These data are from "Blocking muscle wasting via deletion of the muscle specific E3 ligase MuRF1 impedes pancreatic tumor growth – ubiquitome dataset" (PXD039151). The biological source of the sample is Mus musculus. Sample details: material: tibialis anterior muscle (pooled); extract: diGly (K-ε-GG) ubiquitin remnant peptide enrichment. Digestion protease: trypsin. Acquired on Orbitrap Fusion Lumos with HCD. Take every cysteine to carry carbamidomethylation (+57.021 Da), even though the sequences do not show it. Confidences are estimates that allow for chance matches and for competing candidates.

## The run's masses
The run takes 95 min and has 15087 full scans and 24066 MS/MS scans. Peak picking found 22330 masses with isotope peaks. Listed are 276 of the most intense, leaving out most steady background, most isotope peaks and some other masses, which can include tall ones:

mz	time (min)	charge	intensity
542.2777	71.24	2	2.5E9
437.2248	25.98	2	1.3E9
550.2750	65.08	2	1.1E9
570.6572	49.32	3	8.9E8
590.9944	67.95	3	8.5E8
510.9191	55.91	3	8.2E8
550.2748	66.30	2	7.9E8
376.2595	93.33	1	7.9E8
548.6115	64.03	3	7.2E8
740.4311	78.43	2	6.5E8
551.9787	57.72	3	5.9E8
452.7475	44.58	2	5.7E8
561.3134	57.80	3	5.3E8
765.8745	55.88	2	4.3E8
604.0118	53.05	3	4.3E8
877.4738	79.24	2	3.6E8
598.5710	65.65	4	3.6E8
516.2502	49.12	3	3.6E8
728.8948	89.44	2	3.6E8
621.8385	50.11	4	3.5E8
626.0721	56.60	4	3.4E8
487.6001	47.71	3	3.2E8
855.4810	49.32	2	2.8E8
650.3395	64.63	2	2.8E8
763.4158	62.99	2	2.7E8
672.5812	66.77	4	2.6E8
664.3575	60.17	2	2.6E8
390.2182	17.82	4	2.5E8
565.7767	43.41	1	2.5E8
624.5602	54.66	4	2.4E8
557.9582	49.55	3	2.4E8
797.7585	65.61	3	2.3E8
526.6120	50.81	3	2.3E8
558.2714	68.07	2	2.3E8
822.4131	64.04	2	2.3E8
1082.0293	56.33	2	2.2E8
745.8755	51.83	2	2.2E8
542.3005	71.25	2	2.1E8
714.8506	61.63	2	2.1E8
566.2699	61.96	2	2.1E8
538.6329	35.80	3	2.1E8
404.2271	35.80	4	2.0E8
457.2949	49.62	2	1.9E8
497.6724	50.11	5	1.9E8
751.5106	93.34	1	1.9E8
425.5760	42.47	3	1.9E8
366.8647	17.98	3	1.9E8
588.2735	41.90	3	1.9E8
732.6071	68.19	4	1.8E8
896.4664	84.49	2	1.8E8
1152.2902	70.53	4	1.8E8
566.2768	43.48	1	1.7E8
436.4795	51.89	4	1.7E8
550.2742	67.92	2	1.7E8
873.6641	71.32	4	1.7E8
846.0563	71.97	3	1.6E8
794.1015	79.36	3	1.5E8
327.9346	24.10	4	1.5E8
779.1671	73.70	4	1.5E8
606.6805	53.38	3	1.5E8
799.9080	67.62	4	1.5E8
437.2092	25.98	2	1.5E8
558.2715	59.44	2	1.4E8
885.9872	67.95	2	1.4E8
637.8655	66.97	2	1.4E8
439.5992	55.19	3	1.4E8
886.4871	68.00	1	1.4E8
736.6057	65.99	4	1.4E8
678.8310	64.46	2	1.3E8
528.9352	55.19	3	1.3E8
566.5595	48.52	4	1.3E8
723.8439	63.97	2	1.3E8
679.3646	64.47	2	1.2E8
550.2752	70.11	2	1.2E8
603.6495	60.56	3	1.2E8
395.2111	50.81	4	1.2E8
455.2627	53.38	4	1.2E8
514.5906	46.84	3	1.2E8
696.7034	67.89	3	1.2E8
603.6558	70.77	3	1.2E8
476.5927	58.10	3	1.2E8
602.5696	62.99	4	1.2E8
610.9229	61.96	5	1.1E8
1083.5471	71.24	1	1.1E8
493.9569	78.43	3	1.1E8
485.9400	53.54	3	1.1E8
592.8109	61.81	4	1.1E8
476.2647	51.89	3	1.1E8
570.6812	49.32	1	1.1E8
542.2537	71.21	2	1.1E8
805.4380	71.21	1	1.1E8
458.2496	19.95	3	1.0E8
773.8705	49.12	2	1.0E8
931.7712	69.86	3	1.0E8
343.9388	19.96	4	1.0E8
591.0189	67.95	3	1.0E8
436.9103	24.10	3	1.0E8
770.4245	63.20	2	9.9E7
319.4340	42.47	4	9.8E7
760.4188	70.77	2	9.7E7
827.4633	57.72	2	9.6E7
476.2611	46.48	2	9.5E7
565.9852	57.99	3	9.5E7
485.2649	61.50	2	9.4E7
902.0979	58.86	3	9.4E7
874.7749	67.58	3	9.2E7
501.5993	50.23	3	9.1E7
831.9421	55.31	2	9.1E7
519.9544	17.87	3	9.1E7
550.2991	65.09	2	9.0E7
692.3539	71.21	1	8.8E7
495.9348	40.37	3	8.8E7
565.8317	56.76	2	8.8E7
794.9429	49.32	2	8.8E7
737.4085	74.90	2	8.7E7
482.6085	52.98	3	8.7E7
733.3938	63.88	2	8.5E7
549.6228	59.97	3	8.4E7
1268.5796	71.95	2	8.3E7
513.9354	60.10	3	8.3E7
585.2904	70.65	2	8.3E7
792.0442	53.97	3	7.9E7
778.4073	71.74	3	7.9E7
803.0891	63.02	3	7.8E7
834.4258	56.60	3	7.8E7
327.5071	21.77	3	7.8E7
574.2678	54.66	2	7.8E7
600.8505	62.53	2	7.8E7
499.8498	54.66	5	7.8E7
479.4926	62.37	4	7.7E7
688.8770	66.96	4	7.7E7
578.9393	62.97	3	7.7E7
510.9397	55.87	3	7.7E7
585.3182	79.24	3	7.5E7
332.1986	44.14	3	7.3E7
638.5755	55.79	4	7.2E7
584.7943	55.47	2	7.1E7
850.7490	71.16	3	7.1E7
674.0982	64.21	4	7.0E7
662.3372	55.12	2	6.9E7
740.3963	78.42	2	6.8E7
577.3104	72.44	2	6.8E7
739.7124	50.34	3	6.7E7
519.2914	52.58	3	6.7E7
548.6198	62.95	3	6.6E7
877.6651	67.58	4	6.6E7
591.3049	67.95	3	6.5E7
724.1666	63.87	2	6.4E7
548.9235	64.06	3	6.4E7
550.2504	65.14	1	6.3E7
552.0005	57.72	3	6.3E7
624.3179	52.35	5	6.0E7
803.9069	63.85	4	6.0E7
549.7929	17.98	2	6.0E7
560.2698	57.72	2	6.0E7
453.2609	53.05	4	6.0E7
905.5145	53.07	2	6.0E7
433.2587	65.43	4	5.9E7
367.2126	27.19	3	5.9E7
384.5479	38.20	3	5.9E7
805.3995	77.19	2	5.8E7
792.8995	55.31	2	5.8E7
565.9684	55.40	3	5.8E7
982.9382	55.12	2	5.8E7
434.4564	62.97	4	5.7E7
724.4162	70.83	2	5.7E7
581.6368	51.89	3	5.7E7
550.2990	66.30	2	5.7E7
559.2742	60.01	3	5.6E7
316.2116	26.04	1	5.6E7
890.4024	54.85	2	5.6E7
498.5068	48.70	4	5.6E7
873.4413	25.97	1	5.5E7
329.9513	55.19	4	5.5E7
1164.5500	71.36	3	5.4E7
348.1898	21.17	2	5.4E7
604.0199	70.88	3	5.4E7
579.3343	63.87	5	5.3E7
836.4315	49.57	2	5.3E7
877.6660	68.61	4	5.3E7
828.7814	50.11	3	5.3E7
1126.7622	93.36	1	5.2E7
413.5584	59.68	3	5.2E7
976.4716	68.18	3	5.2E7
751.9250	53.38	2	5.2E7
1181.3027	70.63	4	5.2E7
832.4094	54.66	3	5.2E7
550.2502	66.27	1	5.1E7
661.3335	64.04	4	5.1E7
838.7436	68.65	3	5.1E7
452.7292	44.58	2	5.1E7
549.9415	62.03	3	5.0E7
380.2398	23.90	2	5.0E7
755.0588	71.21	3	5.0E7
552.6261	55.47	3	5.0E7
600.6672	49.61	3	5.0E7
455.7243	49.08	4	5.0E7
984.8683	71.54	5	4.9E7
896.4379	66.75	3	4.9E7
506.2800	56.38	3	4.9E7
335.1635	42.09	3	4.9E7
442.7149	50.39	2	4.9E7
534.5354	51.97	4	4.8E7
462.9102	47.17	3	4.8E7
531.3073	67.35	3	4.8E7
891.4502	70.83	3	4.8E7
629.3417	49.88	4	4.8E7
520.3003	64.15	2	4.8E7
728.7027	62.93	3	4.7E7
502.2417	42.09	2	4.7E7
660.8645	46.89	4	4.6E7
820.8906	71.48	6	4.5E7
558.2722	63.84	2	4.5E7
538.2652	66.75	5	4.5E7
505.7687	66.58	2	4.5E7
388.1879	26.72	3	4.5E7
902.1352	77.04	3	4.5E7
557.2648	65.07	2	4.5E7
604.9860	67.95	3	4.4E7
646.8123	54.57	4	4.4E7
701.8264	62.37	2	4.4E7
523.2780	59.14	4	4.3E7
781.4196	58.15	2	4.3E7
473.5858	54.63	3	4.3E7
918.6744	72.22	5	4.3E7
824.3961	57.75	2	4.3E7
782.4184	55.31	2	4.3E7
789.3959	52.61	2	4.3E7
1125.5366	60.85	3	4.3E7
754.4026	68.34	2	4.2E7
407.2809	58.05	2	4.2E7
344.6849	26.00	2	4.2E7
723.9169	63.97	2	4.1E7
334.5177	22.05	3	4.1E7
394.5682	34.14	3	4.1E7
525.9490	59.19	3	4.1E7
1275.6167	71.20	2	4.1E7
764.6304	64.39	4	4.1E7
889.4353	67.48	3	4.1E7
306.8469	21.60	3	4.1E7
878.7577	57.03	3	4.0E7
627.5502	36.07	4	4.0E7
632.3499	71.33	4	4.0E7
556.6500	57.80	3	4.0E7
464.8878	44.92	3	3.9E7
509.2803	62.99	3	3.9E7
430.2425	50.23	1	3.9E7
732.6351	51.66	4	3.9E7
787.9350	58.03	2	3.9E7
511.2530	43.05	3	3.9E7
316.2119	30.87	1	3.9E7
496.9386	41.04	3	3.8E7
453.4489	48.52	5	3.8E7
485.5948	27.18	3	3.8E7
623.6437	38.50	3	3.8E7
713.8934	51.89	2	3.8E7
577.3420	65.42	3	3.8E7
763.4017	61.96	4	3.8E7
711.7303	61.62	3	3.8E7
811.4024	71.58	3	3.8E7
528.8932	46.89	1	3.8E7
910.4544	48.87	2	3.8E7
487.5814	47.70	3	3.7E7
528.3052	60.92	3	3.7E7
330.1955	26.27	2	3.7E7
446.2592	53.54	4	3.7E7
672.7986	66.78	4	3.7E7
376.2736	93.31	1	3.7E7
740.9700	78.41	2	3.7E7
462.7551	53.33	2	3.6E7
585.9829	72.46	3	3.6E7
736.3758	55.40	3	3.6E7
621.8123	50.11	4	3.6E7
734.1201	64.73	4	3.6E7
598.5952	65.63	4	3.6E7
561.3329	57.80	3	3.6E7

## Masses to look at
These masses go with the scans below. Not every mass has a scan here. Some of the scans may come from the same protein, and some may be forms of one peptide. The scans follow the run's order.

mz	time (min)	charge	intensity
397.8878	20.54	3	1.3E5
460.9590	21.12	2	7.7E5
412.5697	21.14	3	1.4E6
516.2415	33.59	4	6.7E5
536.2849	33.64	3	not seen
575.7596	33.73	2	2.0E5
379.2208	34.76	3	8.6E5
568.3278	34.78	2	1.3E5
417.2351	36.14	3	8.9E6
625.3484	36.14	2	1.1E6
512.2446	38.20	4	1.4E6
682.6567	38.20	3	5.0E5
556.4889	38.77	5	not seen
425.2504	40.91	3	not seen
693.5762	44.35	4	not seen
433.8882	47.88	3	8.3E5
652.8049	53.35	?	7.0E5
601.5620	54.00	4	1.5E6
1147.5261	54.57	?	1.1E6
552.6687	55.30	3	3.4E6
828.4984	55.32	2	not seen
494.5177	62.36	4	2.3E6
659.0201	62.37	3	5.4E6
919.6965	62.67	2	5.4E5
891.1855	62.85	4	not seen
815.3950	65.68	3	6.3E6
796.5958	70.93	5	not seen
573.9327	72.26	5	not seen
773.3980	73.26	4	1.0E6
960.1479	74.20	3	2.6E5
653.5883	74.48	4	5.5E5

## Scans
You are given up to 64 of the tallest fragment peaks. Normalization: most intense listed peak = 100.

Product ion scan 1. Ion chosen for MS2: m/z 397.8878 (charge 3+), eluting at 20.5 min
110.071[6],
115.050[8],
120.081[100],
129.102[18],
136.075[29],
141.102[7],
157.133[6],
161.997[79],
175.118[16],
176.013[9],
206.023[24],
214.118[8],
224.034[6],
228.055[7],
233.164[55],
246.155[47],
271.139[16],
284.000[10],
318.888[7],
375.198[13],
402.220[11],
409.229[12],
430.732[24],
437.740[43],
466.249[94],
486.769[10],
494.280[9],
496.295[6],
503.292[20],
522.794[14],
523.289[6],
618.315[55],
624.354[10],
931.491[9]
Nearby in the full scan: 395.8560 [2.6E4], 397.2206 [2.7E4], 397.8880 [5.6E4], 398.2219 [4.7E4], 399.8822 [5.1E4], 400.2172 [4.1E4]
Peak assignments: 120.081 [immonium F] | 175.118 [y1] | 233.164 [a2] | 246.155 [y2] | 375.198 [y3] | 409.229 [b6^2] | 430.732 [y6^2] | 466.249 [y7^2] | 503.292 [y4] | 522.794 [y8^2] | 618.315 [y5] | 931.491 [y7]
Best match: FIAK(+114.04)DKEAR, secure, 99%
Protein: Titin (Ttn, A2ASS6)

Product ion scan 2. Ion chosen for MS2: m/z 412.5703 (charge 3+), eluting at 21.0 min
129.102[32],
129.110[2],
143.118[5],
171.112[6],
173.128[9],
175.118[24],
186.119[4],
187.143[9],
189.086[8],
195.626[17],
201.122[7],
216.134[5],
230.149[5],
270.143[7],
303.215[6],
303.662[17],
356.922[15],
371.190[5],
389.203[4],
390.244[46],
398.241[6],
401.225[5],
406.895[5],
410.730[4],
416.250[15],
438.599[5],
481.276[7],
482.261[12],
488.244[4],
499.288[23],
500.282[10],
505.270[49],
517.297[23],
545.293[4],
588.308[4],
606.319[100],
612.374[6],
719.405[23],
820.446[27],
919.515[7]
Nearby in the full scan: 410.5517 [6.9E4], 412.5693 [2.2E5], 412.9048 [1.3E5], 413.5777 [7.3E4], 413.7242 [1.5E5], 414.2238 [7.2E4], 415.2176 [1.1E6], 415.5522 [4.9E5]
Peak assignments: 173.128 [int(TV-28)] | 175.118 [y1] | 189.086 [int(ST)] | 195.626 [y3^2] | 201.122 [int(TV)] | 216.134 [b2] | 303.215 [y2] | 303.662 [y5^2] | 389.203 [int(STVT)] | 390.244 [y3] | 398.241 [b4-18] | 406.895 [precursor-17^3] | 410.730 [y7^2] | 416.250 [b4] | 488.244 [y4-17] | 499.288 [b5-18] | 505.270 [y4] | 517.297 [b5] | 545.293 [y10-18^2] | 588.308 [y5-18] | 606.319 [y5] | 612.374 [b6-18] | 719.405 [y6] | 820.446 [y7] | 919.515 [y8]
Best match: KSTVTITDSKR, secure, 99%
Protein: Titin (Ttn, A2ASS6)

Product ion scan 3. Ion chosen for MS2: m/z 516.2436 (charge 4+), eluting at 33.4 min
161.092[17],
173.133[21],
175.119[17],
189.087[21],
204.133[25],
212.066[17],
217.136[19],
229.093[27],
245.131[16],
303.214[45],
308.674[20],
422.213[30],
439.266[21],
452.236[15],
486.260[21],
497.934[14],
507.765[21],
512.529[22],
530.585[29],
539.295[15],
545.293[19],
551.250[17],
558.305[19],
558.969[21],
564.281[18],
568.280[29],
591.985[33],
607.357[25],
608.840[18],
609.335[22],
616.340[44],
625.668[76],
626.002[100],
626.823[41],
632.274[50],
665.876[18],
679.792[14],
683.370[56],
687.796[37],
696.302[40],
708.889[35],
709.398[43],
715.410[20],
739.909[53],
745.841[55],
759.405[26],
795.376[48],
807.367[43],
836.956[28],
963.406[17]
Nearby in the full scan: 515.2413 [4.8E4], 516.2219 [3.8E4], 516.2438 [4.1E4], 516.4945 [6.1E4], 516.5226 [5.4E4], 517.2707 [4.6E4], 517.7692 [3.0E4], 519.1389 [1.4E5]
Peak assignments: 204.133 [y2] | 212.066 [b2-17] | 229.093 [b2] | 530.585 [y14^3] | 551.250 [y5] | 568.280 [y15^3] | 632.274 [y11^2] | 687.796 [y12-17^2] | 696.302 [y12^2] | 745.841 [y13^2] | 795.376 [y14^2] | 963.406 [y8]
Best match: NNMIVVQGDKHQM(+15.99)MSEGK, probable, 90%; or NNMIVVQGDKHQMM(+15.99)SEGK, outside chance, 5%
Protein: Titin (Ttn, A2ASS6)

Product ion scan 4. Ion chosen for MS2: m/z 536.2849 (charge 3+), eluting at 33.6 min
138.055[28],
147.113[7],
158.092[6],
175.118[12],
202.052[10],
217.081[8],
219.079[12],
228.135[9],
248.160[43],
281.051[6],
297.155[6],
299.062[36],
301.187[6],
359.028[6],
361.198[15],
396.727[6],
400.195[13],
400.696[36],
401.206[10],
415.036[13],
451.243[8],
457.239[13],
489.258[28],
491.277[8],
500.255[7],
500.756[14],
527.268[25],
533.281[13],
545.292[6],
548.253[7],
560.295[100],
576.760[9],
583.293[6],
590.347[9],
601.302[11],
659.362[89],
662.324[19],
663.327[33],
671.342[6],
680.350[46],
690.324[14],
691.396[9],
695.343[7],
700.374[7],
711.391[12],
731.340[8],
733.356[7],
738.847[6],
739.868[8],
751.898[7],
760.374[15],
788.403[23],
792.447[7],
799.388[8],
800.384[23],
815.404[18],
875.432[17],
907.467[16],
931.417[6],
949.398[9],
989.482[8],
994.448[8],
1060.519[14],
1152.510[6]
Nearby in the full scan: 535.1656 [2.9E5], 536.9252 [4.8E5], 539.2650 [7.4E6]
Peak assignments: 147.113 [y1] | 248.160 [y2] | 396.727 [y7^2] | 491.277 [y4] | 500.255 [b4] | 545.292 [y10-18^2] | 583.293 [b5-18] | 590.347 [y5] | 601.302 [b5] | 671.342 [b12-18^2] | 680.350 [b12^2] | 691.396 [y6] | 700.374 [b6] | 739.868 [y13^2] | 792.447 [y7] | 815.404 [b7] | 907.467 [y8]
Best match: KGWQTVDTTVKDTK, secure, 99%
Protein: Titin (Ttn, A2ASS6)

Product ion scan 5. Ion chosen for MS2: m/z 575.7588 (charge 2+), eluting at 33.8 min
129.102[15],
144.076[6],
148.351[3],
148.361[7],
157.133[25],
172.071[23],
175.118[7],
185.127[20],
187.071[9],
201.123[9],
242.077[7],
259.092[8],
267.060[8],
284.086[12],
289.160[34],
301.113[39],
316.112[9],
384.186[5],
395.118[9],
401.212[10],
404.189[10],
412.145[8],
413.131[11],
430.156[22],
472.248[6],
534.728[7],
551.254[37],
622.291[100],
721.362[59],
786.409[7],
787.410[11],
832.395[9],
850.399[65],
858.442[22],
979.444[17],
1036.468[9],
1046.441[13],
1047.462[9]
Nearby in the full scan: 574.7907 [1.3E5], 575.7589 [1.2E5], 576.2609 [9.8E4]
Peak assignments: 144.076 [a2] | 172.071 [b2] | 175.118 [y1] | 187.071 [int(GE)] | 259.092 [int(EE)] | 284.086 [b3-17] | 289.160 [y2] | 301.113 [b3] | 316.112 [int(GEE)] | 404.189 [y3] | 412.145 [b4-18] | 413.131 [b4-17] | 430.156 [b4] | 551.254 [y4] | 622.291 [y5] | 721.362 [y6] | 832.395 [y7-18] | 850.399 [y7] | 979.444 [y8] | 1036.468 [y9]
Best match: NGEEVAFDNR, secure, 99%
Protein: Titin (Ttn, A2ASS6)

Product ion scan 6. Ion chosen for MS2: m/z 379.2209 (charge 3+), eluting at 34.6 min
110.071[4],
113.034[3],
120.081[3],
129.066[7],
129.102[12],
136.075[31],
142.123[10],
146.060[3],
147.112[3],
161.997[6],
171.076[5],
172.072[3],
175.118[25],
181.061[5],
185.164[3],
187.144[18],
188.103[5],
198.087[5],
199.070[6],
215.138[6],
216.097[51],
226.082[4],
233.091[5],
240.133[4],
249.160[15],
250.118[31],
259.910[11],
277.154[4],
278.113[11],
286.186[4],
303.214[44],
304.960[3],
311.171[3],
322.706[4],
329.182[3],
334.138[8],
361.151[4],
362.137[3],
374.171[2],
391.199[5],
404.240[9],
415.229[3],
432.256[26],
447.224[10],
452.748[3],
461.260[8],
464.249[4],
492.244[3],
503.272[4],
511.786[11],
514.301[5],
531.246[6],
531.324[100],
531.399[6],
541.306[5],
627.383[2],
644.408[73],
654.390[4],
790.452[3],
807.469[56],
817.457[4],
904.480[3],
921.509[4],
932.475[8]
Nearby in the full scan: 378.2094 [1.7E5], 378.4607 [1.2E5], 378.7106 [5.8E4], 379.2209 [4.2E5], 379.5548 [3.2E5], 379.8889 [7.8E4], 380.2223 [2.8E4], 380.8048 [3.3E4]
Peak assignments: 136.075 [immonium Y] | 175.118 [y1] | 187.144 [a2] | 188.103 [int(TN-28)] | 198.087 [int(TN-18)] | 215.138 [b2] | 216.097 [int(TN)] | 249.160 [int(YI-28)] | 250.118 [int(NY-28)] | 277.154 [int(YI)] | 278.113 [int(NY)] | 286.186 [y2-17] | 303.214 [y2] | 311.171 [b3-18] | 322.706 [y5^2] | 329.182 [b3] | 391.199 [int(NYI)] | 404.240 [y6^2] | 415.229 [y3-17] | 432.256 [y3] | 452.748 [y7-17^2] | 461.260 [y7^2] | 464.249 [a4] | 492.244 [b4] | 503.272 [y8-17^2] | 511.786 [y8^2] | 514.301 [y4-17] | 531.324 [y4] | 627.383 [y5-17] | 644.408 [y5] | 790.452 [y6-17] | 807.469 [y6] | 904.480 [y7-17] | 921.509 [y7]
Best match: ITNYIVEKR, secure, 99%
Protein: Titin (Ttn, A2ASS6)

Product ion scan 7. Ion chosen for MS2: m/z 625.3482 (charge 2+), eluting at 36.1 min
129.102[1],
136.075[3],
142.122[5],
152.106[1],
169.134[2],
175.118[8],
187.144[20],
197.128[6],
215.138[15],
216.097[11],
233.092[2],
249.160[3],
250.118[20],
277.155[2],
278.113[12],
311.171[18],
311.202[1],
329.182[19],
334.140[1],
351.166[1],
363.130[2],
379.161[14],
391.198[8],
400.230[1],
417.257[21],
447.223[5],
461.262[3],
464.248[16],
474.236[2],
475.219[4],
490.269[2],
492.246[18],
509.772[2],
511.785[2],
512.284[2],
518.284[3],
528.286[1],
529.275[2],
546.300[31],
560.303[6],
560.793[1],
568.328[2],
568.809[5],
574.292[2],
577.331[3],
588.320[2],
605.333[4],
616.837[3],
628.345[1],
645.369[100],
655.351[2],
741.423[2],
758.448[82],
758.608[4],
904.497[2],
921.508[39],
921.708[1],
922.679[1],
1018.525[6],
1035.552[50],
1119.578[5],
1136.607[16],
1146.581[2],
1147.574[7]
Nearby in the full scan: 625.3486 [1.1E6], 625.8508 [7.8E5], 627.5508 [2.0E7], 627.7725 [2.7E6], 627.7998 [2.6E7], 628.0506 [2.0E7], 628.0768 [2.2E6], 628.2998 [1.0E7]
Compared with scan 6, this peptide measures about 114.04 Da heavier. The peaks in common include that scan's b2, b3, b4 and y1. Shifted by that mass: that scan's y2 to 417.257, y3 to 546.300, y4 to 645.369, y5 to 758.448, y6 to 921.508.
Peak assignments: 136.075 [immonium Y] | 175.118 [y1] | 187.144 [a2] | 197.128 [b2-18] | 215.138 [b2] | 216.097 [int(TN)] | 249.160 [int(YI-28)] | 250.118 [int(NY-28)] | 277.155 [int(YI)] | 278.113 [int(NY)] | 311.171 [b3-18] | 329.182 [b3] | 379.161 [int(TNY)] | 391.198 [int(NYI)] | 400.230 [y2-17] | 417.257 [y2] | 461.262 [y6^2] | 464.248 [a4] | 474.236 [b4-18] | 475.219 [b4-17] | 490.269 [int(NYIV)] | 492.246 [b4] | 509.772 [y7-17^2] | 518.284 [y7^2] | 528.286 [y3-18] | 529.275 [y3-17] | 546.300 [y3] | 568.809 [y8^2] | 577.331 [a5] | 605.333 [b5] | 616.837 [precursor-17^2] | 628.345 [y4-17] | 645.369 [y4] | 741.423 [y5-17] | 758.448 [y5] | 904.497 [y6-17] | 921.508 [y6] | 1018.525 [y7-17] | 1035.552 [y7] | 1119.578 [y8-17] | 1136.607 [y8]
Best match: ITNYIVEK(+114.04)R, secure, 99%
Protein: Titin (Ttn, A2ASS6)

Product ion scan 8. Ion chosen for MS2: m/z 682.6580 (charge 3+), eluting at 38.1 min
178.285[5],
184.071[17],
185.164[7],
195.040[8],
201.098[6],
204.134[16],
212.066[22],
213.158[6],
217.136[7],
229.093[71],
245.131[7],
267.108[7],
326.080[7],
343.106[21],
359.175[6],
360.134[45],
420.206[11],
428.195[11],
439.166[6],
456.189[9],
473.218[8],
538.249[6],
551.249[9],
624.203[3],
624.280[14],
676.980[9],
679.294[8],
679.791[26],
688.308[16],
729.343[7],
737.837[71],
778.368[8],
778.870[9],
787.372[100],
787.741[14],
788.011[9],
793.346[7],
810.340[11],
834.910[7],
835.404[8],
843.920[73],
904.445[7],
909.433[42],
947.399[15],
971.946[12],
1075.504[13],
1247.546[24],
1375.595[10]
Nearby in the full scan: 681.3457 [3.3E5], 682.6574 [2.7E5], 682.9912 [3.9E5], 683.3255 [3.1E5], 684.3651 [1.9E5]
Against scan 3, this peptide measures about 15.99 Da lighter. The peaks in common include scan 3's b2, y2 and y5. Shifted by that mass, divided by the ion's charge: that scan's y8 to 947.399, y11^2 to 624.280, y12^2 to 688.308, y13^2 to 737.837, y14^2 to 787.372.
Peak assignments: 185.164 [int(IV-28)] | 201.098 [a2] | 204.134 [y2] | 212.066 [b2-17] | 213.158 [int(IV)] | 217.136 [int(MI-28)] | 229.093 [b2] | 245.131 [int(MI)] | 343.106 [b3-17] | 359.175 [int(NMI)] | 360.134 [b3] | 420.206 [y4] | 456.189 [b4-17] | 473.218 [b4] | 538.249 [y9^2] | 551.249 [y5] | 624.280 [y11^2] | 676.980 [precursor-17^3] | 679.294 [y12-18^2] | 679.791 [y12-17^2] | 688.308 [y12^2] | 729.343 [y13-17^2] | 737.837 [y13^2] | 778.368 [y14-18^2] | 778.870 [y14-17^2] | 787.372 [y14^2] | 810.340 [y7] | 834.910 [y15-18^2] | 835.404 [y15-17^2] | 843.920 [y15^2] | 909.433 [y16^2] | 947.399 [y8] | 1075.504 [y9] | 1247.546 [y11] | 1375.595 [y12]
Best match: NNMIVVQGDKHQMMSEGK, secure, 99%
Protein: Titin (Ttn, A2ASS6)

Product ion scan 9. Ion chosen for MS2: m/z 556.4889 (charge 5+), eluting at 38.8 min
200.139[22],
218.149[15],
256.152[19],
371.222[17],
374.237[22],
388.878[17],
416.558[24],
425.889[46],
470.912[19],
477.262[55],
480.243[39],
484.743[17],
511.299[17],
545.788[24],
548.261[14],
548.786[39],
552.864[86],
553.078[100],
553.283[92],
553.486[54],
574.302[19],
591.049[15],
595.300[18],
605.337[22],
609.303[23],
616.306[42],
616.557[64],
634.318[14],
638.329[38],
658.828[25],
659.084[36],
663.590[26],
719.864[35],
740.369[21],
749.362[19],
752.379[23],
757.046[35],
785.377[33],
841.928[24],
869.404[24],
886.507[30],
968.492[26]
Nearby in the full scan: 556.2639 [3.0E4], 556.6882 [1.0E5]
Peak assignments: 200.139 [y2-18] | 218.149 [y2] | 256.152 [y5^2] | 371.222 [b6^2] | 374.237 [y4] | 425.889 [b11^3] | 477.262 [b8^2] | 480.243 [b12^3] | 484.743 [y9^2] | 511.299 [y5] | 545.788 [b9^2] | 548.786 [y10^2] | 553.078 [precursor-17^5] | 553.283 [precursor-17^5+i] | 553.486 [precursor-17^5+2i] | 574.302 [b10^2] | 605.337 [y11^2] | 609.303 [y16^3] | 638.329 [b11^2] | 719.864 [b12^2] | 740.369 [y7] | 752.379 [y13^2] | 785.377 [b13^2] | 841.928 [b14^2] | 869.404 [y8] | 968.492 [y9]
Best match: IRDSLRPDHGQYMIKVENDHGVAK, secure, 99%
Protein: Titin (Ttn, A2ASS6)

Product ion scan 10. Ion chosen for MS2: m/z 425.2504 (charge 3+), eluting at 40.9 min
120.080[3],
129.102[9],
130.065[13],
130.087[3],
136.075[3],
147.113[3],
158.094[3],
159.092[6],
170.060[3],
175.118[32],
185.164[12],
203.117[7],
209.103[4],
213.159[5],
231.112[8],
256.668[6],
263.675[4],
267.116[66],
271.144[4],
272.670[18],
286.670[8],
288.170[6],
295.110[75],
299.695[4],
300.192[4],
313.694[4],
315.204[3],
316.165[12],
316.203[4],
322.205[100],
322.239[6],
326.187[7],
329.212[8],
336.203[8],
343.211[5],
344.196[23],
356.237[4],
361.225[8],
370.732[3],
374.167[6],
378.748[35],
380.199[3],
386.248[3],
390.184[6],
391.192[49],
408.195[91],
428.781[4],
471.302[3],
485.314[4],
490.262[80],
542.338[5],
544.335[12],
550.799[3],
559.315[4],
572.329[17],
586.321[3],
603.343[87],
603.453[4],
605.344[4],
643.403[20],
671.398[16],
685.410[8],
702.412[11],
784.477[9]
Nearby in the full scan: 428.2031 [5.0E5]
Peak assignments: 158.094 [y1-17] | 159.092 [immonium W] | 175.118 [y1] | 286.670 [b4^2] | 336.203 [b5^2] | 374.167 [y3-17] | 386.248 [b3] | 391.192 [y3] | 490.262 [y4] | 544.335 [a4] | 550.799 [y9-17^2] | 559.315 [y9^2] | 572.329 [b4] | 586.321 [y5-17] | 603.343 [y5] | 643.403 [a5] | 671.398 [b5] | 702.412 [y6] | 784.477 [b6]
Best match: RKTWVLVTDR, secure, 99%
Protein: Titin (Ttn, A2ASS6)

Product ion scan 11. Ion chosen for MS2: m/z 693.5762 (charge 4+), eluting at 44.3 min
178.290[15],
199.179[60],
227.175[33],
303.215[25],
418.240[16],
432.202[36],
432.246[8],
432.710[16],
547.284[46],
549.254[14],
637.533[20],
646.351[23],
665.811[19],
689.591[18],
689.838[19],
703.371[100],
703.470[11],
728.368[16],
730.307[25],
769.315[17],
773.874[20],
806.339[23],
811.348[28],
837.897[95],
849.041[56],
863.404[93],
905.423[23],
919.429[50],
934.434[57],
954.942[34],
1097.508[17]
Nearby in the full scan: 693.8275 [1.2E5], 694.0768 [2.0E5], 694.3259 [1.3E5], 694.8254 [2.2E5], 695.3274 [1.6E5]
Peak assignments: 199.179 [a2] | 227.175 [b2] | 303.215 [y2] | 418.240 [y3] | 432.202 [y7^2] | 547.284 [y4] | 549.254 [y9^2] | 646.351 [y5] | 703.371 [y6] | 730.307 [y17^3] | 811.348 [y19^3] | 837.897 [b13^2] | 849.041 [y20^3] | 863.404 [y7] | 919.429 [b14^2] | 934.434 [y8] | 954.942 [b15^2] | 1097.508 [y9]
Best match: LIIKDCRLEDECEYACGVEDRK, secure, 99%
Protein: Titin (Ttn, A2ASS6)

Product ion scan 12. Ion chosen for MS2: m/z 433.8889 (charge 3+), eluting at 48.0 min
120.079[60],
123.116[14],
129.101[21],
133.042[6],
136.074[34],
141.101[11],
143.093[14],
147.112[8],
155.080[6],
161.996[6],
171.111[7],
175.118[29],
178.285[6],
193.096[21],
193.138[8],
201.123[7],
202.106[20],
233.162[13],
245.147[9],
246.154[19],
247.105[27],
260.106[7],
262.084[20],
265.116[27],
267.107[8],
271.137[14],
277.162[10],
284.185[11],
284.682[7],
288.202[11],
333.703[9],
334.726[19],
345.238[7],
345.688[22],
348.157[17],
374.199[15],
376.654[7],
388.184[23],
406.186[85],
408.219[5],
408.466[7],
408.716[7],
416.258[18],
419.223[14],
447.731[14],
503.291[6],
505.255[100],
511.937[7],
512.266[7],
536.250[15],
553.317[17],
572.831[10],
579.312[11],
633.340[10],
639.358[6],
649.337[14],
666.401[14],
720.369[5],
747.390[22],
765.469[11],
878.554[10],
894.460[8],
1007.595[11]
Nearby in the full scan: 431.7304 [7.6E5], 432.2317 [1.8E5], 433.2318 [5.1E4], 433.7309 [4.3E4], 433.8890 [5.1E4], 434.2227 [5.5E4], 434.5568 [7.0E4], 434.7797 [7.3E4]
Peak assignments: 120.079 [immonium F] | 133.042 [immonium C(cam)] | 136.074 [immonium Y] | 175.118 [y1] | 246.154 [y2] | 260.106 [int(VC)] | 265.116 [a2] | 374.199 [y5^2] | 388.184 [b3-18] | 406.186 [y3] | 447.731 [b6^2] | 503.291 [int(LFK(+114.04))] | 505.255 [y4] | 747.390 [y5] | 894.460 [b6]
Best match: EYLFK(+114.04)VCAR, secure, 99%
Protein: Titin (Ttn, A2ASS6)
Probable second peptide in the scan: TPGAMEHELVLHQLR [z=4] - 288.202 [y2] | 416.258 [y3] | 553.317 [y4] | 666.401 [y5] | 765.469 [y6] | 878.554 [y7] | 1007.595 [y8]

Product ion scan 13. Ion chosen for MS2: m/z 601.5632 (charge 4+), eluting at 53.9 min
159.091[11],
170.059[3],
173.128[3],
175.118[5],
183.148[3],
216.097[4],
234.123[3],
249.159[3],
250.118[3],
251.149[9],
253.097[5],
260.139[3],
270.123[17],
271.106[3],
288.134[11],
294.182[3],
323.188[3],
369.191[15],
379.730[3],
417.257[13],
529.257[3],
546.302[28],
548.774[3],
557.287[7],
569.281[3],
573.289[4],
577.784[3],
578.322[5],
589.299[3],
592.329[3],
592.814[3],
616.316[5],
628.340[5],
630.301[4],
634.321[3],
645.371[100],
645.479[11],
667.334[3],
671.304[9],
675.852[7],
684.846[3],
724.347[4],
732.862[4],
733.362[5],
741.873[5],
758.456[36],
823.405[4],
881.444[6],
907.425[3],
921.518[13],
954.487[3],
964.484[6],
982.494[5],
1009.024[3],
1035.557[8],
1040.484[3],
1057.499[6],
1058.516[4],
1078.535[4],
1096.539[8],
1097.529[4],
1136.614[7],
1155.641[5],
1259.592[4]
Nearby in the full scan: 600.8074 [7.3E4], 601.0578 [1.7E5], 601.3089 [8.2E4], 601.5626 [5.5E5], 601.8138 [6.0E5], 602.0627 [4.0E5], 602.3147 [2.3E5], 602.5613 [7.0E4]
Relative to scan 7, the neutral mass is about 1153.54 Da heavier. The peaks in common include that scan's y1, y2, y3, y4, y5, y6, y7 and y8.
Peak assignments: 159.091 [immonium W] | 175.118 [y1] | 216.097 [int(TN)] | 260.139 [a2] | 270.123 [b2-18] | 288.134 [b2] | 323.188 [y4^2] | 369.191 [b3-18] | 379.730 [y5^2] | 417.257 [y2] | 529.257 [b10^2] | 546.302 [y3] | 577.784 [b11^2] | 589.299 [int(PITNY)] | 628.340 [y4-17] | 634.321 [b12^2] | 645.371 [y4] | 684.846 [b13^2] | 732.862 [b14-18^2] | 733.362 [b14-17^2] | 741.873 [b14^2] | 758.456 [y5] | 823.405 [b15^2] | 921.518 [y6] | 1009.024 [y17^2] | 1035.557 [y7] | 1040.484 [b10-17] | 1057.499 [b10] | 1136.614 [y8]
Best match: WTVPEKDGGSPITNYIVEK(+114.04)R, secure, 99%
Protein: Titin (Ttn, A2ASS6)

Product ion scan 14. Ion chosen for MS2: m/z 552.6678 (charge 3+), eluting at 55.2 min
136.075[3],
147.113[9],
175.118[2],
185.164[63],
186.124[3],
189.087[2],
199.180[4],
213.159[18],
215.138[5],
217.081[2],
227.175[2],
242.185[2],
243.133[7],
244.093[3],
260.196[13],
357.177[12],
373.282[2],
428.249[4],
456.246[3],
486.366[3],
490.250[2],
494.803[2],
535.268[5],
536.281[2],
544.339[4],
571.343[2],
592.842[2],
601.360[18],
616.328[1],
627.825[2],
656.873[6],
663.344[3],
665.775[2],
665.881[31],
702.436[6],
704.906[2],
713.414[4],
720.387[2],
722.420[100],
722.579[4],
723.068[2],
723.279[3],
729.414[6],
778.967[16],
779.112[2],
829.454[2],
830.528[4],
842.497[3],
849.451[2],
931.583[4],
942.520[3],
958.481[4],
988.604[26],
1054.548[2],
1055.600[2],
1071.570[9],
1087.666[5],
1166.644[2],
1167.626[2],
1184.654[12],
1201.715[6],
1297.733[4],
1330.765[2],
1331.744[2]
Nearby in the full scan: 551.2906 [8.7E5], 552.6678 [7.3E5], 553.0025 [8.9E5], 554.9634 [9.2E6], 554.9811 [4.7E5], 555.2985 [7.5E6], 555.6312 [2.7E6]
Peak assignments: 147.113 [y1] | 185.164 [a2] | 189.087 [int(SE-28)] | 199.180 [int(II-28)] | 213.159 [b2] | 215.138 [int(IE-28)] | 217.081 [int(SE)] | 227.175 [int(II)] | 242.185 [y2-18] | 243.133 [int(IE)] | 244.093 [int(EN)] | 260.196 [y2] | 357.177 [int(IEN)] | 373.282 [y3] | 456.246 [int(IENV)] | 486.366 [y4] | 494.803 [y9^2] | 544.339 [y10^2] | 592.842 [y11-17^2] | 601.360 [y11^2] | 656.873 [y12-18^2] | 665.881 [y12^2] | 702.436 [y6] | 713.414 [y13-18^2] | 722.420 [y13^2] | 778.967 [y14^2] | 830.528 [y7] | 931.583 [y8] | 988.604 [y9] | 1087.666 [y10] | 1201.715 [y11] | 1330.765 [y12]
Best match: VIIENVGTKSELIIK, secure, 99%
Protein: Titin (Ttn, A2ASS6)

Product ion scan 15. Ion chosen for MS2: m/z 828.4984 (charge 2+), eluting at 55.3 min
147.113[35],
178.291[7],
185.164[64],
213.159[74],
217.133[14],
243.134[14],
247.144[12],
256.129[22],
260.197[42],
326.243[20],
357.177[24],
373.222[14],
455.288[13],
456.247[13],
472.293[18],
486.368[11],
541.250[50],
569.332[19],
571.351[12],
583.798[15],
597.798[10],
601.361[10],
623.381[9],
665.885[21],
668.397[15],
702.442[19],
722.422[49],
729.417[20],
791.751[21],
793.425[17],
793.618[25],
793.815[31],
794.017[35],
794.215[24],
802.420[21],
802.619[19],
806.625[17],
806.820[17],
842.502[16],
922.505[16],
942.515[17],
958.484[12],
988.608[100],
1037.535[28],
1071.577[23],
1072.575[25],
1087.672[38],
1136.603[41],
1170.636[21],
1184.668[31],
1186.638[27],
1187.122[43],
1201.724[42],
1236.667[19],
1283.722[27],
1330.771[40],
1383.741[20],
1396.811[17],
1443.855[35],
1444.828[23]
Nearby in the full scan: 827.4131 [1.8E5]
The same neutral mass as scan 14, in a different charge state and at about the same time. The peaks in common include scan 14's y6, y9, y10, y11, y11^2, y12, y12^2 and y13^2.
Peak assignments: 147.113 [y1] | 185.164 [a2] | 213.159 [b2] | 243.134 [int(IE)] | 260.197 [y2] | 326.243 [b3] | 357.177 [int(IEN)] | 455.288 [b4] | 456.247 [int(IENV)] | 486.368 [y4] | 569.332 [b5] | 601.361 [y11^2] | 665.885 [y12^2] | 668.397 [b6] | 702.442 [y6] | 722.422 [y13^2] | 988.608 [y9] | 1087.672 [y10] | 1170.636 [b11] | 1201.724 [y11] | 1283.722 [b12] | 1330.771 [y12] | 1396.811 [b13] | 1443.855 [y13]
Best match: VIIENVGTKSELIIK, secure, 99%
Protein: Titin (Ttn, A2ASS6)

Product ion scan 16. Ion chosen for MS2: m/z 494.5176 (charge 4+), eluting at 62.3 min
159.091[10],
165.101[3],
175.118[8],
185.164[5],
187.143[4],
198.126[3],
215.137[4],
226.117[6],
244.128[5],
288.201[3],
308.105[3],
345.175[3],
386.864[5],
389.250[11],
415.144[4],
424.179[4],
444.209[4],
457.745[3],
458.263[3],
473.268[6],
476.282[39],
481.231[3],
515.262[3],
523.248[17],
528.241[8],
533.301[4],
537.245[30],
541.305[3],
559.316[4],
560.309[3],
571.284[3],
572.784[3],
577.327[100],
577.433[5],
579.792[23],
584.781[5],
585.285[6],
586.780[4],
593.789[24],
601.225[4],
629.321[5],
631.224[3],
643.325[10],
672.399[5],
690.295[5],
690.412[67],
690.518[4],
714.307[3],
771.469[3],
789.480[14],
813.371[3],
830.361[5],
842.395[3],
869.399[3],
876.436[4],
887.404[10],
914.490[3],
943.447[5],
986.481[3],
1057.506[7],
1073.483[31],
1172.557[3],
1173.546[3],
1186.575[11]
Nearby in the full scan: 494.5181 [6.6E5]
Peak assignments: 159.091 [immonium W] | 175.118 [y1] | 187.143 [int(IT-28)] | 215.137 [int(IT)] | 226.117 [b2-18] | 244.128 [b2] | 288.201 [y2] | 345.175 [b3] | 389.250 [y3] | 415.144 [int(PDSD)] | 444.209 [b8^2] | 458.263 [y4-18] | 473.268 [b4] | 476.282 [y4] | 528.241 [b9-18^2] | 537.245 [b9^2] | 559.316 [y5-18] | 560.309 [y5-17] | 577.327 [y5] | 584.781 [b10-18^2] | 585.285 [b10-17^2] | 593.789 [b10^2] | 601.225 [int(PDSDW)] | 643.325 [b11^2] | 672.399 [y6-18] | 690.412 [y6] | 714.307 [int(PDSDWI)] | 771.469 [y7-18] | 789.480 [y7] | 869.399 [b8-18] | 887.404 [b8] | 1073.483 [b9] | 1186.575 [b10]
Best match: DKTKPDSDWIVITSTLR, secure, 99%
Protein: Titin (Ttn, A2ASS6)

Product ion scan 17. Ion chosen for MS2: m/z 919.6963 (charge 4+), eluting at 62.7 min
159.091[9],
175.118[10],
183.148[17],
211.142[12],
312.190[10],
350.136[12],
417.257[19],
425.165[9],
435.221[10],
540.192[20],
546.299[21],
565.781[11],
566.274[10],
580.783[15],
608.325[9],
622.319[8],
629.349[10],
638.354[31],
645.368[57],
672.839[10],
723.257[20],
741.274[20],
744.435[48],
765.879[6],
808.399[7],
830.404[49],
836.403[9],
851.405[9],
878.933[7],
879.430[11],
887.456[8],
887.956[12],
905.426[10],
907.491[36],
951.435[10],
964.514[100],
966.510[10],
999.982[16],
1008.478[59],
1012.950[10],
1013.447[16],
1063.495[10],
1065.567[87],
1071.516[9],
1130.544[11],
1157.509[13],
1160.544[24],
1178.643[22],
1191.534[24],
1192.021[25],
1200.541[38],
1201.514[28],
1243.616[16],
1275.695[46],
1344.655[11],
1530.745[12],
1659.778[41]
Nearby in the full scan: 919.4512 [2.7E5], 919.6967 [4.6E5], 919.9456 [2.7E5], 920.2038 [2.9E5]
Peak assignments: 159.091 [immonium W] | 175.118 [y1] | 183.148 [int(PL-28)] | 211.142 [int(PL)] | 312.190 [int(PLT)] | 350.136 [b3] | 417.257 [y2] | 425.165 [int(PPDD)] | 435.221 [int(LTGY)] | 540.192 [int(PPDDD)] | 546.299 [y3] | 565.781 [b10^2] | 622.319 [b11^2] | 629.349 [y10-18^2] | 638.354 [y10^2] | 645.368 [y4] | 672.839 [b12^2] | 744.435 [y5] | 765.879 [b13^2] | 830.404 [b14^2] | 878.933 [b15^2] | 879.430 [b15^2+i] | 907.491 [y6] | 951.435 [y17-17^2] | 964.514 [y7] | 999.982 [y18-17^2] | 1008.478 [y18^2] | 1065.567 [y8] | 1071.516 [y28^3] | 1130.544 [b10] | 1178.643 [y9] | 1191.534 [b22-18^2] | 1192.021 [b22-17^2] | 1200.541 [b22^2] | 1243.616 [b11] | 1275.695 [y10] | 1344.655 [b12] | 1530.745 [b13] | 1659.778 [b14]
Best match: FSDITKDSVHLTWEPPDDDGGSPLTGYVVEK(+114.04)R as its M+1 isotope, secure, 99%
Protein: Titin (Ttn, A2ASS6)

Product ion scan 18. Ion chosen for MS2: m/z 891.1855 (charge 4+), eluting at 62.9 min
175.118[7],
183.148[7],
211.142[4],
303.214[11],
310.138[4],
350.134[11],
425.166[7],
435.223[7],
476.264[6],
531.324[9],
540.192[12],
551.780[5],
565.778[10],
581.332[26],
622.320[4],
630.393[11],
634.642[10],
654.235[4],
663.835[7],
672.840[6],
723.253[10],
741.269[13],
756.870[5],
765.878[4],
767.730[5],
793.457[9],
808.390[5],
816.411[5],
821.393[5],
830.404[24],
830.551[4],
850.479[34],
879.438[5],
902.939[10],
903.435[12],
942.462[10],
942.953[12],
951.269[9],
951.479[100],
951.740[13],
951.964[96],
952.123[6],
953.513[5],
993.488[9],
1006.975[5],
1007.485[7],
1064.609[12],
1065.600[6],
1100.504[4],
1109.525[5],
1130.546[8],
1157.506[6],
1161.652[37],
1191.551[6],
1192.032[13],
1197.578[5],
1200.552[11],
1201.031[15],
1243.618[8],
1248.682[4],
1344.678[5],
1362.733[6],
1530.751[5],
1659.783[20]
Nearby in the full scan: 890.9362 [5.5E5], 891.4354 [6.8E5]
Peak assignments: 175.118 [y1] | 183.148 [int(PL-28)] | 211.142 [int(PL)] | 303.214 [y2] | 310.138 [int(PPD)] | 350.134 [b3] | 425.166 [int(PPDD)] | 435.223 [int(LTGY)] | 476.264 [y8^2] | 531.324 [y4] | 540.192 [int(PPDDD)] | 565.778 [b10^2] | 581.332 [y10^2] | 622.320 [b11^2] | 630.393 [y5] | 634.642 [y18^3] | 663.835 [b12-18^2] | 672.840 [b12^2] | 756.870 [b13-18^2] | 765.878 [b13^2] | 793.457 [y6] | 821.393 [b14-18^2] | 830.404 [b14^2] | 850.479 [y7] | 902.939 [y17^2] | 903.435 [y17^2+i] | 942.462 [y18-18^2] | 942.953 [y18-17^2] | 993.488 [b9] | 1006.975 [y19-18^2] | 1007.485 [y19-17^2] | 1064.609 [y9] | 1100.504 [y20-17^2] | 1130.546 [b10] | 1161.652 [y10] | 1192.032 [b22-17^2] | 1243.618 [b11] | 1248.682 [y11] | 1344.678 [b12] | 1362.733 [y13] | 1530.751 [b13] | 1659.783 [b14]
Best match: FSDITKDSVHLTWEPPDDDGGSPLTGYVVEKR as its M+1 isotope, secure, 99%
Protein: Titin (Ttn, A2ASS6)

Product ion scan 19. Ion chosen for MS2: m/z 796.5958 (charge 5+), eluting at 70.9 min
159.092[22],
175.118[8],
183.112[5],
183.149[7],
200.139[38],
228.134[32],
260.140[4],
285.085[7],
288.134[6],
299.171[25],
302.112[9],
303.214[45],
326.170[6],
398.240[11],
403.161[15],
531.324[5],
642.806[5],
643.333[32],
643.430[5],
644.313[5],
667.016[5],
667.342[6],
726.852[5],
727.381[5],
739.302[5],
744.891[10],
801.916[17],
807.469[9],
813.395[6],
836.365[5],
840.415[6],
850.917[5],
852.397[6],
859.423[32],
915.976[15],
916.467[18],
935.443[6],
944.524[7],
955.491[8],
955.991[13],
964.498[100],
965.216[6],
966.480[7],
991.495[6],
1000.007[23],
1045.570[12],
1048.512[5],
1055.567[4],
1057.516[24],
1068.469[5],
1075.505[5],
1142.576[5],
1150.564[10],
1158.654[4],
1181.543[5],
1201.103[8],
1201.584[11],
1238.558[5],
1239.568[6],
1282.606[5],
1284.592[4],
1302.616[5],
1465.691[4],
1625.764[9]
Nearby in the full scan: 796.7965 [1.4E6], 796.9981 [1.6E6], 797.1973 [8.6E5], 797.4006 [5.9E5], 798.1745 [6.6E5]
Peak assignments: 159.092 [immonium W] | 175.118 [y1] | 200.139 [a2] | 228.134 [b2] | 260.140 [int(TW-28)] | 288.134 [int(TW)] | 299.171 [b3] | 302.112 [int(WD)] | 303.214 [y2] | 326.170 [int(PLD)] | 398.240 [b4] | 403.161 [int(TWD)] | 531.324 [y4] | 642.806 [b12-18^2] | 643.333 [y17^3] | 667.016 [y18^3] | 744.891 [y13^2] | 801.916 [y14^2] | 807.469 [y6] | 840.415 [b15^2] | 850.917 [y15-17^2] | 859.423 [y15^2] | 915.976 [y16^2] | 944.524 [y7] | 955.491 [y17-18^2] | 955.991 [y17-17^2] | 964.498 [y17^2] | 991.495 [y18-17^2] | 1000.007 [y18^2] | 1045.570 [y8] | 1048.512 [y19-18^2] | 1055.567 [b10] | 1057.516 [y19^2] | 1150.564 [y20^2] | 1158.654 [y9] | 1201.103 [y21^2] | 1302.616 [b12] | 1465.691 [b13]
Best match: NLAVTDIKAESCYLTWDAPLDNGGSEITHYIIDKR, secure, 99%
Protein: Titin (Ttn, A2ASS6)

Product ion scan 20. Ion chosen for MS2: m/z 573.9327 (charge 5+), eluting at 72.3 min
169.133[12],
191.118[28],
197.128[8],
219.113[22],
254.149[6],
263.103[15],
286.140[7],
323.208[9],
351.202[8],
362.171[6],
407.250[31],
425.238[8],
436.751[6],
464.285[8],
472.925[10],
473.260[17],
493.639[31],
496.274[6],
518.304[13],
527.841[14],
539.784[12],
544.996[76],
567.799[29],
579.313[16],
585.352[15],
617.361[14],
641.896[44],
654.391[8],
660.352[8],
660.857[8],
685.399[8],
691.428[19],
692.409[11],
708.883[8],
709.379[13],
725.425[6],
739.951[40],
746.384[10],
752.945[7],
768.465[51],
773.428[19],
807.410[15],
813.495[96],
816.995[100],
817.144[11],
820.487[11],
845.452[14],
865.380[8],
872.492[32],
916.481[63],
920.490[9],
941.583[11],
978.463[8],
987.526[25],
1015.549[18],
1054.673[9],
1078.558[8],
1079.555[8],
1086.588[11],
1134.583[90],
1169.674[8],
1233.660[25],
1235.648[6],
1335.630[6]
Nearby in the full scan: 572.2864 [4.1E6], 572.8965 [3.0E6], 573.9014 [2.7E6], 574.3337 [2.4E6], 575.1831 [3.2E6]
Peak assignments: 169.133 [int(VP-28)] | 191.118 [a2] | 197.128 [int(VP)] | 219.113 [b2] | 254.149 [int(VPG)] | 263.103 [int(FD)] | 351.202 [int(VPGP)] | 362.171 [int(VFD)] | 407.250 [y7^2] | 425.238 [int(PVLD)] | 436.751 [b8^2] | 464.285 [int(PGPVL)] | 493.639 [y13^3] | 518.304 [y4] | 527.841 [y9^2] | 544.996 [y15^3] | 567.799 [b10^2] | 579.313 [int(PGPVLD)] | 585.352 [y10^2] | 641.896 [y11^2] | 691.428 [y12^2] | 739.951 [y13^2] | 768.465 [y14^2] | 773.428 [b7] | 813.495 [y7] | 816.995 [y15^2] | 872.492 [b8] | 941.583 [y8] | 1054.673 [y9] | 1134.583 [b10] | 1233.660 [b11]
Best match: FAAVRVEVFDVPGPVLDLKPVVTNRK, secure, 99%
Protein: Titin (Ttn, A2ASS6)
Probable second peptide in the scan: VADALANAAGHLDDLPGALSALSDLHAHK [z=5] - 286.140 [b3] | 807.410 [y7] | 920.490 [y8] | 1078.558 [y10]

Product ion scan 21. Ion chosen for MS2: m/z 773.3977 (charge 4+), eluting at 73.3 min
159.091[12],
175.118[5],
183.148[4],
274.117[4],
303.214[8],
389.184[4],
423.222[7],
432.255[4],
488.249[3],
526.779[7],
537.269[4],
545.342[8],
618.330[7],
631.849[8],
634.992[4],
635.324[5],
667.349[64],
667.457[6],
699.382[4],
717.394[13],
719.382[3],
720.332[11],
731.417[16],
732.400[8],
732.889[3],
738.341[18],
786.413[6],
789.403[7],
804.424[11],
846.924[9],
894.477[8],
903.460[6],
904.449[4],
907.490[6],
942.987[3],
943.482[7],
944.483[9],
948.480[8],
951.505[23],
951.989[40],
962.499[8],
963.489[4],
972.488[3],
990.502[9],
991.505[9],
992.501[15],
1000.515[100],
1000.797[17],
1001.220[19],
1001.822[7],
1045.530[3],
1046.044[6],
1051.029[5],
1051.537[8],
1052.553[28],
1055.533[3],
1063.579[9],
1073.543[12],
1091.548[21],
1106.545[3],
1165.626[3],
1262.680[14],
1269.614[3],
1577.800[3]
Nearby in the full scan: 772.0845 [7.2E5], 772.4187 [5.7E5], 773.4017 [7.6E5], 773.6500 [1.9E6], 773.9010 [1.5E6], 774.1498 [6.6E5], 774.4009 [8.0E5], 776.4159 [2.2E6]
Peak assignments: 159.091 [immonium W] | 175.118 [y1] | 274.117 [int(SW)] | 303.214 [y2] | 389.184 [int(GSML)] | 423.222 [int(PPLD)] | 432.255 [y3] | 526.779 [y8^2] | 537.269 [b10-18^2] | 545.342 [y4] | 618.330 [b6] | 631.849 [y10^2] | 634.992 [y17^3] | 635.324 [y17^3+i] | 667.349 [y18^3] | 699.382 [b7-18] | 717.394 [b7] | 731.417 [y5] | 786.413 [b8-18] | 789.403 [y14^2] | 804.424 [b8] | 846.924 [y15^2] | 894.477 [y6] | 903.460 [y16^2] | 942.987 [y17-18^2] | 943.482 [y17-17^2] | 951.505 [y7] | 951.989 [y17^2] | 963.489 [b19^2] | 972.488 [b9-18] | 990.502 [b9] | 991.505 [y18-18^2] | 1000.515 [y18^2] | 1051.029 [y19^2] | 1051.537 [y19^2+i] | 1052.553 [y8] | 1073.543 [b10-18] | 1091.548 [b10] | 1165.626 [y9] | 1262.680 [y10] | 1577.800 [y14]
Best match: TKGSMLVSWTPPLDNGGSPITGYWLEKR, secure, 99%
Protein: Titin (Ttn, A2ASS6)

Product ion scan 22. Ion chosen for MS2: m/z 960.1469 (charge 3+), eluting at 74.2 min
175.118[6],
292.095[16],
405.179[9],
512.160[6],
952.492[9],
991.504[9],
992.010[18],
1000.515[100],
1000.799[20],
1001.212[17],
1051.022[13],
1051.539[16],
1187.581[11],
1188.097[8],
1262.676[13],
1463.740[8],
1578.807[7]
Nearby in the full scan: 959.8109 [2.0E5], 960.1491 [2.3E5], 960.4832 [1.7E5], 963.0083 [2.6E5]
Peak assignments: 175.118 [y1] | 292.095 [b3] | 405.179 [b4] | 991.504 [y18-18^2] | 992.010 [y18-17^2] | 1000.515 [y18^2] | 1051.022 [y19^2] | 1187.581 [y21^2] | 1262.676 [y10] | 1463.740 [y13]
Best match: GSM(+15.99)LVSWTPPLDNGGSPITGYWLEKR as its M+1 isotope, probable, 90%
Protein: Titin (Ttn, A2ASS6)

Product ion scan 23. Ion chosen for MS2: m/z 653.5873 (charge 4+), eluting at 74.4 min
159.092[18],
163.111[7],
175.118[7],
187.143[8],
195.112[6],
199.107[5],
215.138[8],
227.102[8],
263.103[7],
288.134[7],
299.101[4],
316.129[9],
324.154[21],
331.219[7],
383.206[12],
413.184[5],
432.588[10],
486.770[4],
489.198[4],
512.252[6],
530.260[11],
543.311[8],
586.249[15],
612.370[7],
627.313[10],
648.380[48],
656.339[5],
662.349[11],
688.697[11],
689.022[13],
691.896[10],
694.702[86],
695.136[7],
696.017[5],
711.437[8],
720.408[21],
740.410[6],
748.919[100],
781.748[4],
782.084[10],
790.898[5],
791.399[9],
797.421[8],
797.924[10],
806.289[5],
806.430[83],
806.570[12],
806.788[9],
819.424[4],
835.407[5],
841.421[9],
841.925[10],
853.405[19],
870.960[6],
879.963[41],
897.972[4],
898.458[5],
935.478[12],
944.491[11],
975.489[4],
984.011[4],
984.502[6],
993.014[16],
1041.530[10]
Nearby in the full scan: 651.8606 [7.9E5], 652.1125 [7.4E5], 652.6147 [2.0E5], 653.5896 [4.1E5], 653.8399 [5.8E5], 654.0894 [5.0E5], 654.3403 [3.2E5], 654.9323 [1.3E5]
Peak assignments: 159.092 [immonium W] | 175.118 [y1] | 187.143 [a2] | 195.112 [int(PP)] | 199.107 [int(EP-28)] | 215.138 [b2] | 227.102 [int(EP)] | 263.103 [int(FD)] | 288.134 [int(TW)] | 316.129 [int(WE)] | 324.154 [int(EPP)] | 331.219 [y2] | 383.206 [b3-18] | 413.184 [int(WEP)] | 432.588 [y10^3] | 486.770 [y7^2] | 489.198 [int(PEFD)] | 512.252 [b4-18] | 530.260 [b4] | 543.311 [y8^2] | 586.249 [int(PPEFD)] | 627.313 [b5] | 648.380 [y10^2] | 662.349 [y17^3] | 691.896 [y11^2] | 694.702 [y18^3] | 720.408 [y12^2] | 740.410 [y13-17^2] | 748.919 [y13^2] | 797.421 [y14-18^2] | 797.924 [y14-17^2] | 806.430 [y14^2] | 853.405 [b7] | 870.960 [y15-18^2] | 879.963 [y15^2] | 935.478 [y16-18^2] | 944.491 [y16^2] | 984.011 [y17-18^2] | 984.502 [y17-17^2] | 993.014 [y17^2] | 1041.530 [y18^2]
Best match: LTWEPPEFDGGSPILHYVLERR, secure, 99%
Protein: Titin (Ttn, A2ASS6)

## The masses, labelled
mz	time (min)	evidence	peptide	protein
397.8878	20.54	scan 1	FIAK(+114.04)DKEAR	Ttn
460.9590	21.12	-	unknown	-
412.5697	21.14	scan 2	KSTVTITDSKR	Ttn
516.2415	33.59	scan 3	NNMIVVQGDKHQM(+15.99)MSEGK (site uncertain)	Ttn
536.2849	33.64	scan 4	KGWQTVDTTVKDTK	Ttn
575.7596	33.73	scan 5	NGEEVAFDNR	Ttn
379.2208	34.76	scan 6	ITNYIVEKR	Ttn
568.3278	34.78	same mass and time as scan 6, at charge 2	ITNYIVEKR	Ttn
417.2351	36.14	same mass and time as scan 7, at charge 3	ITNYIVEK(+114.04)R	Ttn
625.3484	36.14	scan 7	ITNYIVEK(+114.04)R	Ttn
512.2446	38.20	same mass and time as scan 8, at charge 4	NNMIVVQGDKHQMMSEGK	Ttn
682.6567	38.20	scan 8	NNMIVVQGDKHQMMSEGK	Ttn
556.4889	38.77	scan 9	IRDSLRPDHGQYMIKVENDHGVAK	Ttn
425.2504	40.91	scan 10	RKTWVLVTDR	Ttn
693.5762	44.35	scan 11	LIIKDCRLEDECEYACGVEDRK	Ttn
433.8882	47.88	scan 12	EYLFK(+114.04)VCAR	Ttn
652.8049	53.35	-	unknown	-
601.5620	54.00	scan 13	WTVPEKDGGSPITNYIVEK(+114.04)R	Ttn
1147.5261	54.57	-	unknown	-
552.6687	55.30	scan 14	VIIENVGTKSELIIK	Ttn
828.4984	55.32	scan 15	VIIENVGTKSELIIK	Ttn
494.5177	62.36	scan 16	DKTKPDSDWIVITSTLR	Ttn
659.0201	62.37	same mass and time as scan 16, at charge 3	DKTKPDSDWIVITSTLR	Ttn
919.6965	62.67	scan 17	FSDITKDSVHLTWEPPDDDGGSPLTGYVVEK(+114.04)R as its M+1 isotope	Ttn
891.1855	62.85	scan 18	FSDITKDSVHLTWEPPDDDGGSPLTGYVVEKR as its M+1 isotope	Ttn
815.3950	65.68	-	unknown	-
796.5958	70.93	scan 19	NLAVTDIKAESCYLTWDAPLDNGGSEITHYIIDKR	Ttn
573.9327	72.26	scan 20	FAAVRVEVFDVPGPVLDLKPVVTNRK	Ttn
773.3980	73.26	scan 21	TKGSMLVSWTPPLDNGGSPITGYWLEKR	Ttn
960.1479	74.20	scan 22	GSM(+15.99)LVSWTPPLDNGGSPITGYWLEKR as its M+1 isotope	Ttn
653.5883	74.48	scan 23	LTWEPPEFDGGSPILHYVLERR	Ttn

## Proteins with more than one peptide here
- Scans 1, 2, 3, 4, 5, 6, 7, 8, 9, 10, 11, 12, 13, 14, 15, 16, 17, 18, 19, 20, 21, 22 and 23: 19 peptides of Titin (Ttn, A2ASS6). These scans cover residues 14558-14567, 14668-14689, 14736-14753, 14772-14780, 14922-14931, 15285-15316, 15345-15353, 15534-15544, 15893-15912, 15917-15930, 16287-16308, 16557-16580, 16631-16647, 16939-16953, 16975-17000, 17292-17326 and 17400-17427 of its 35213 residues.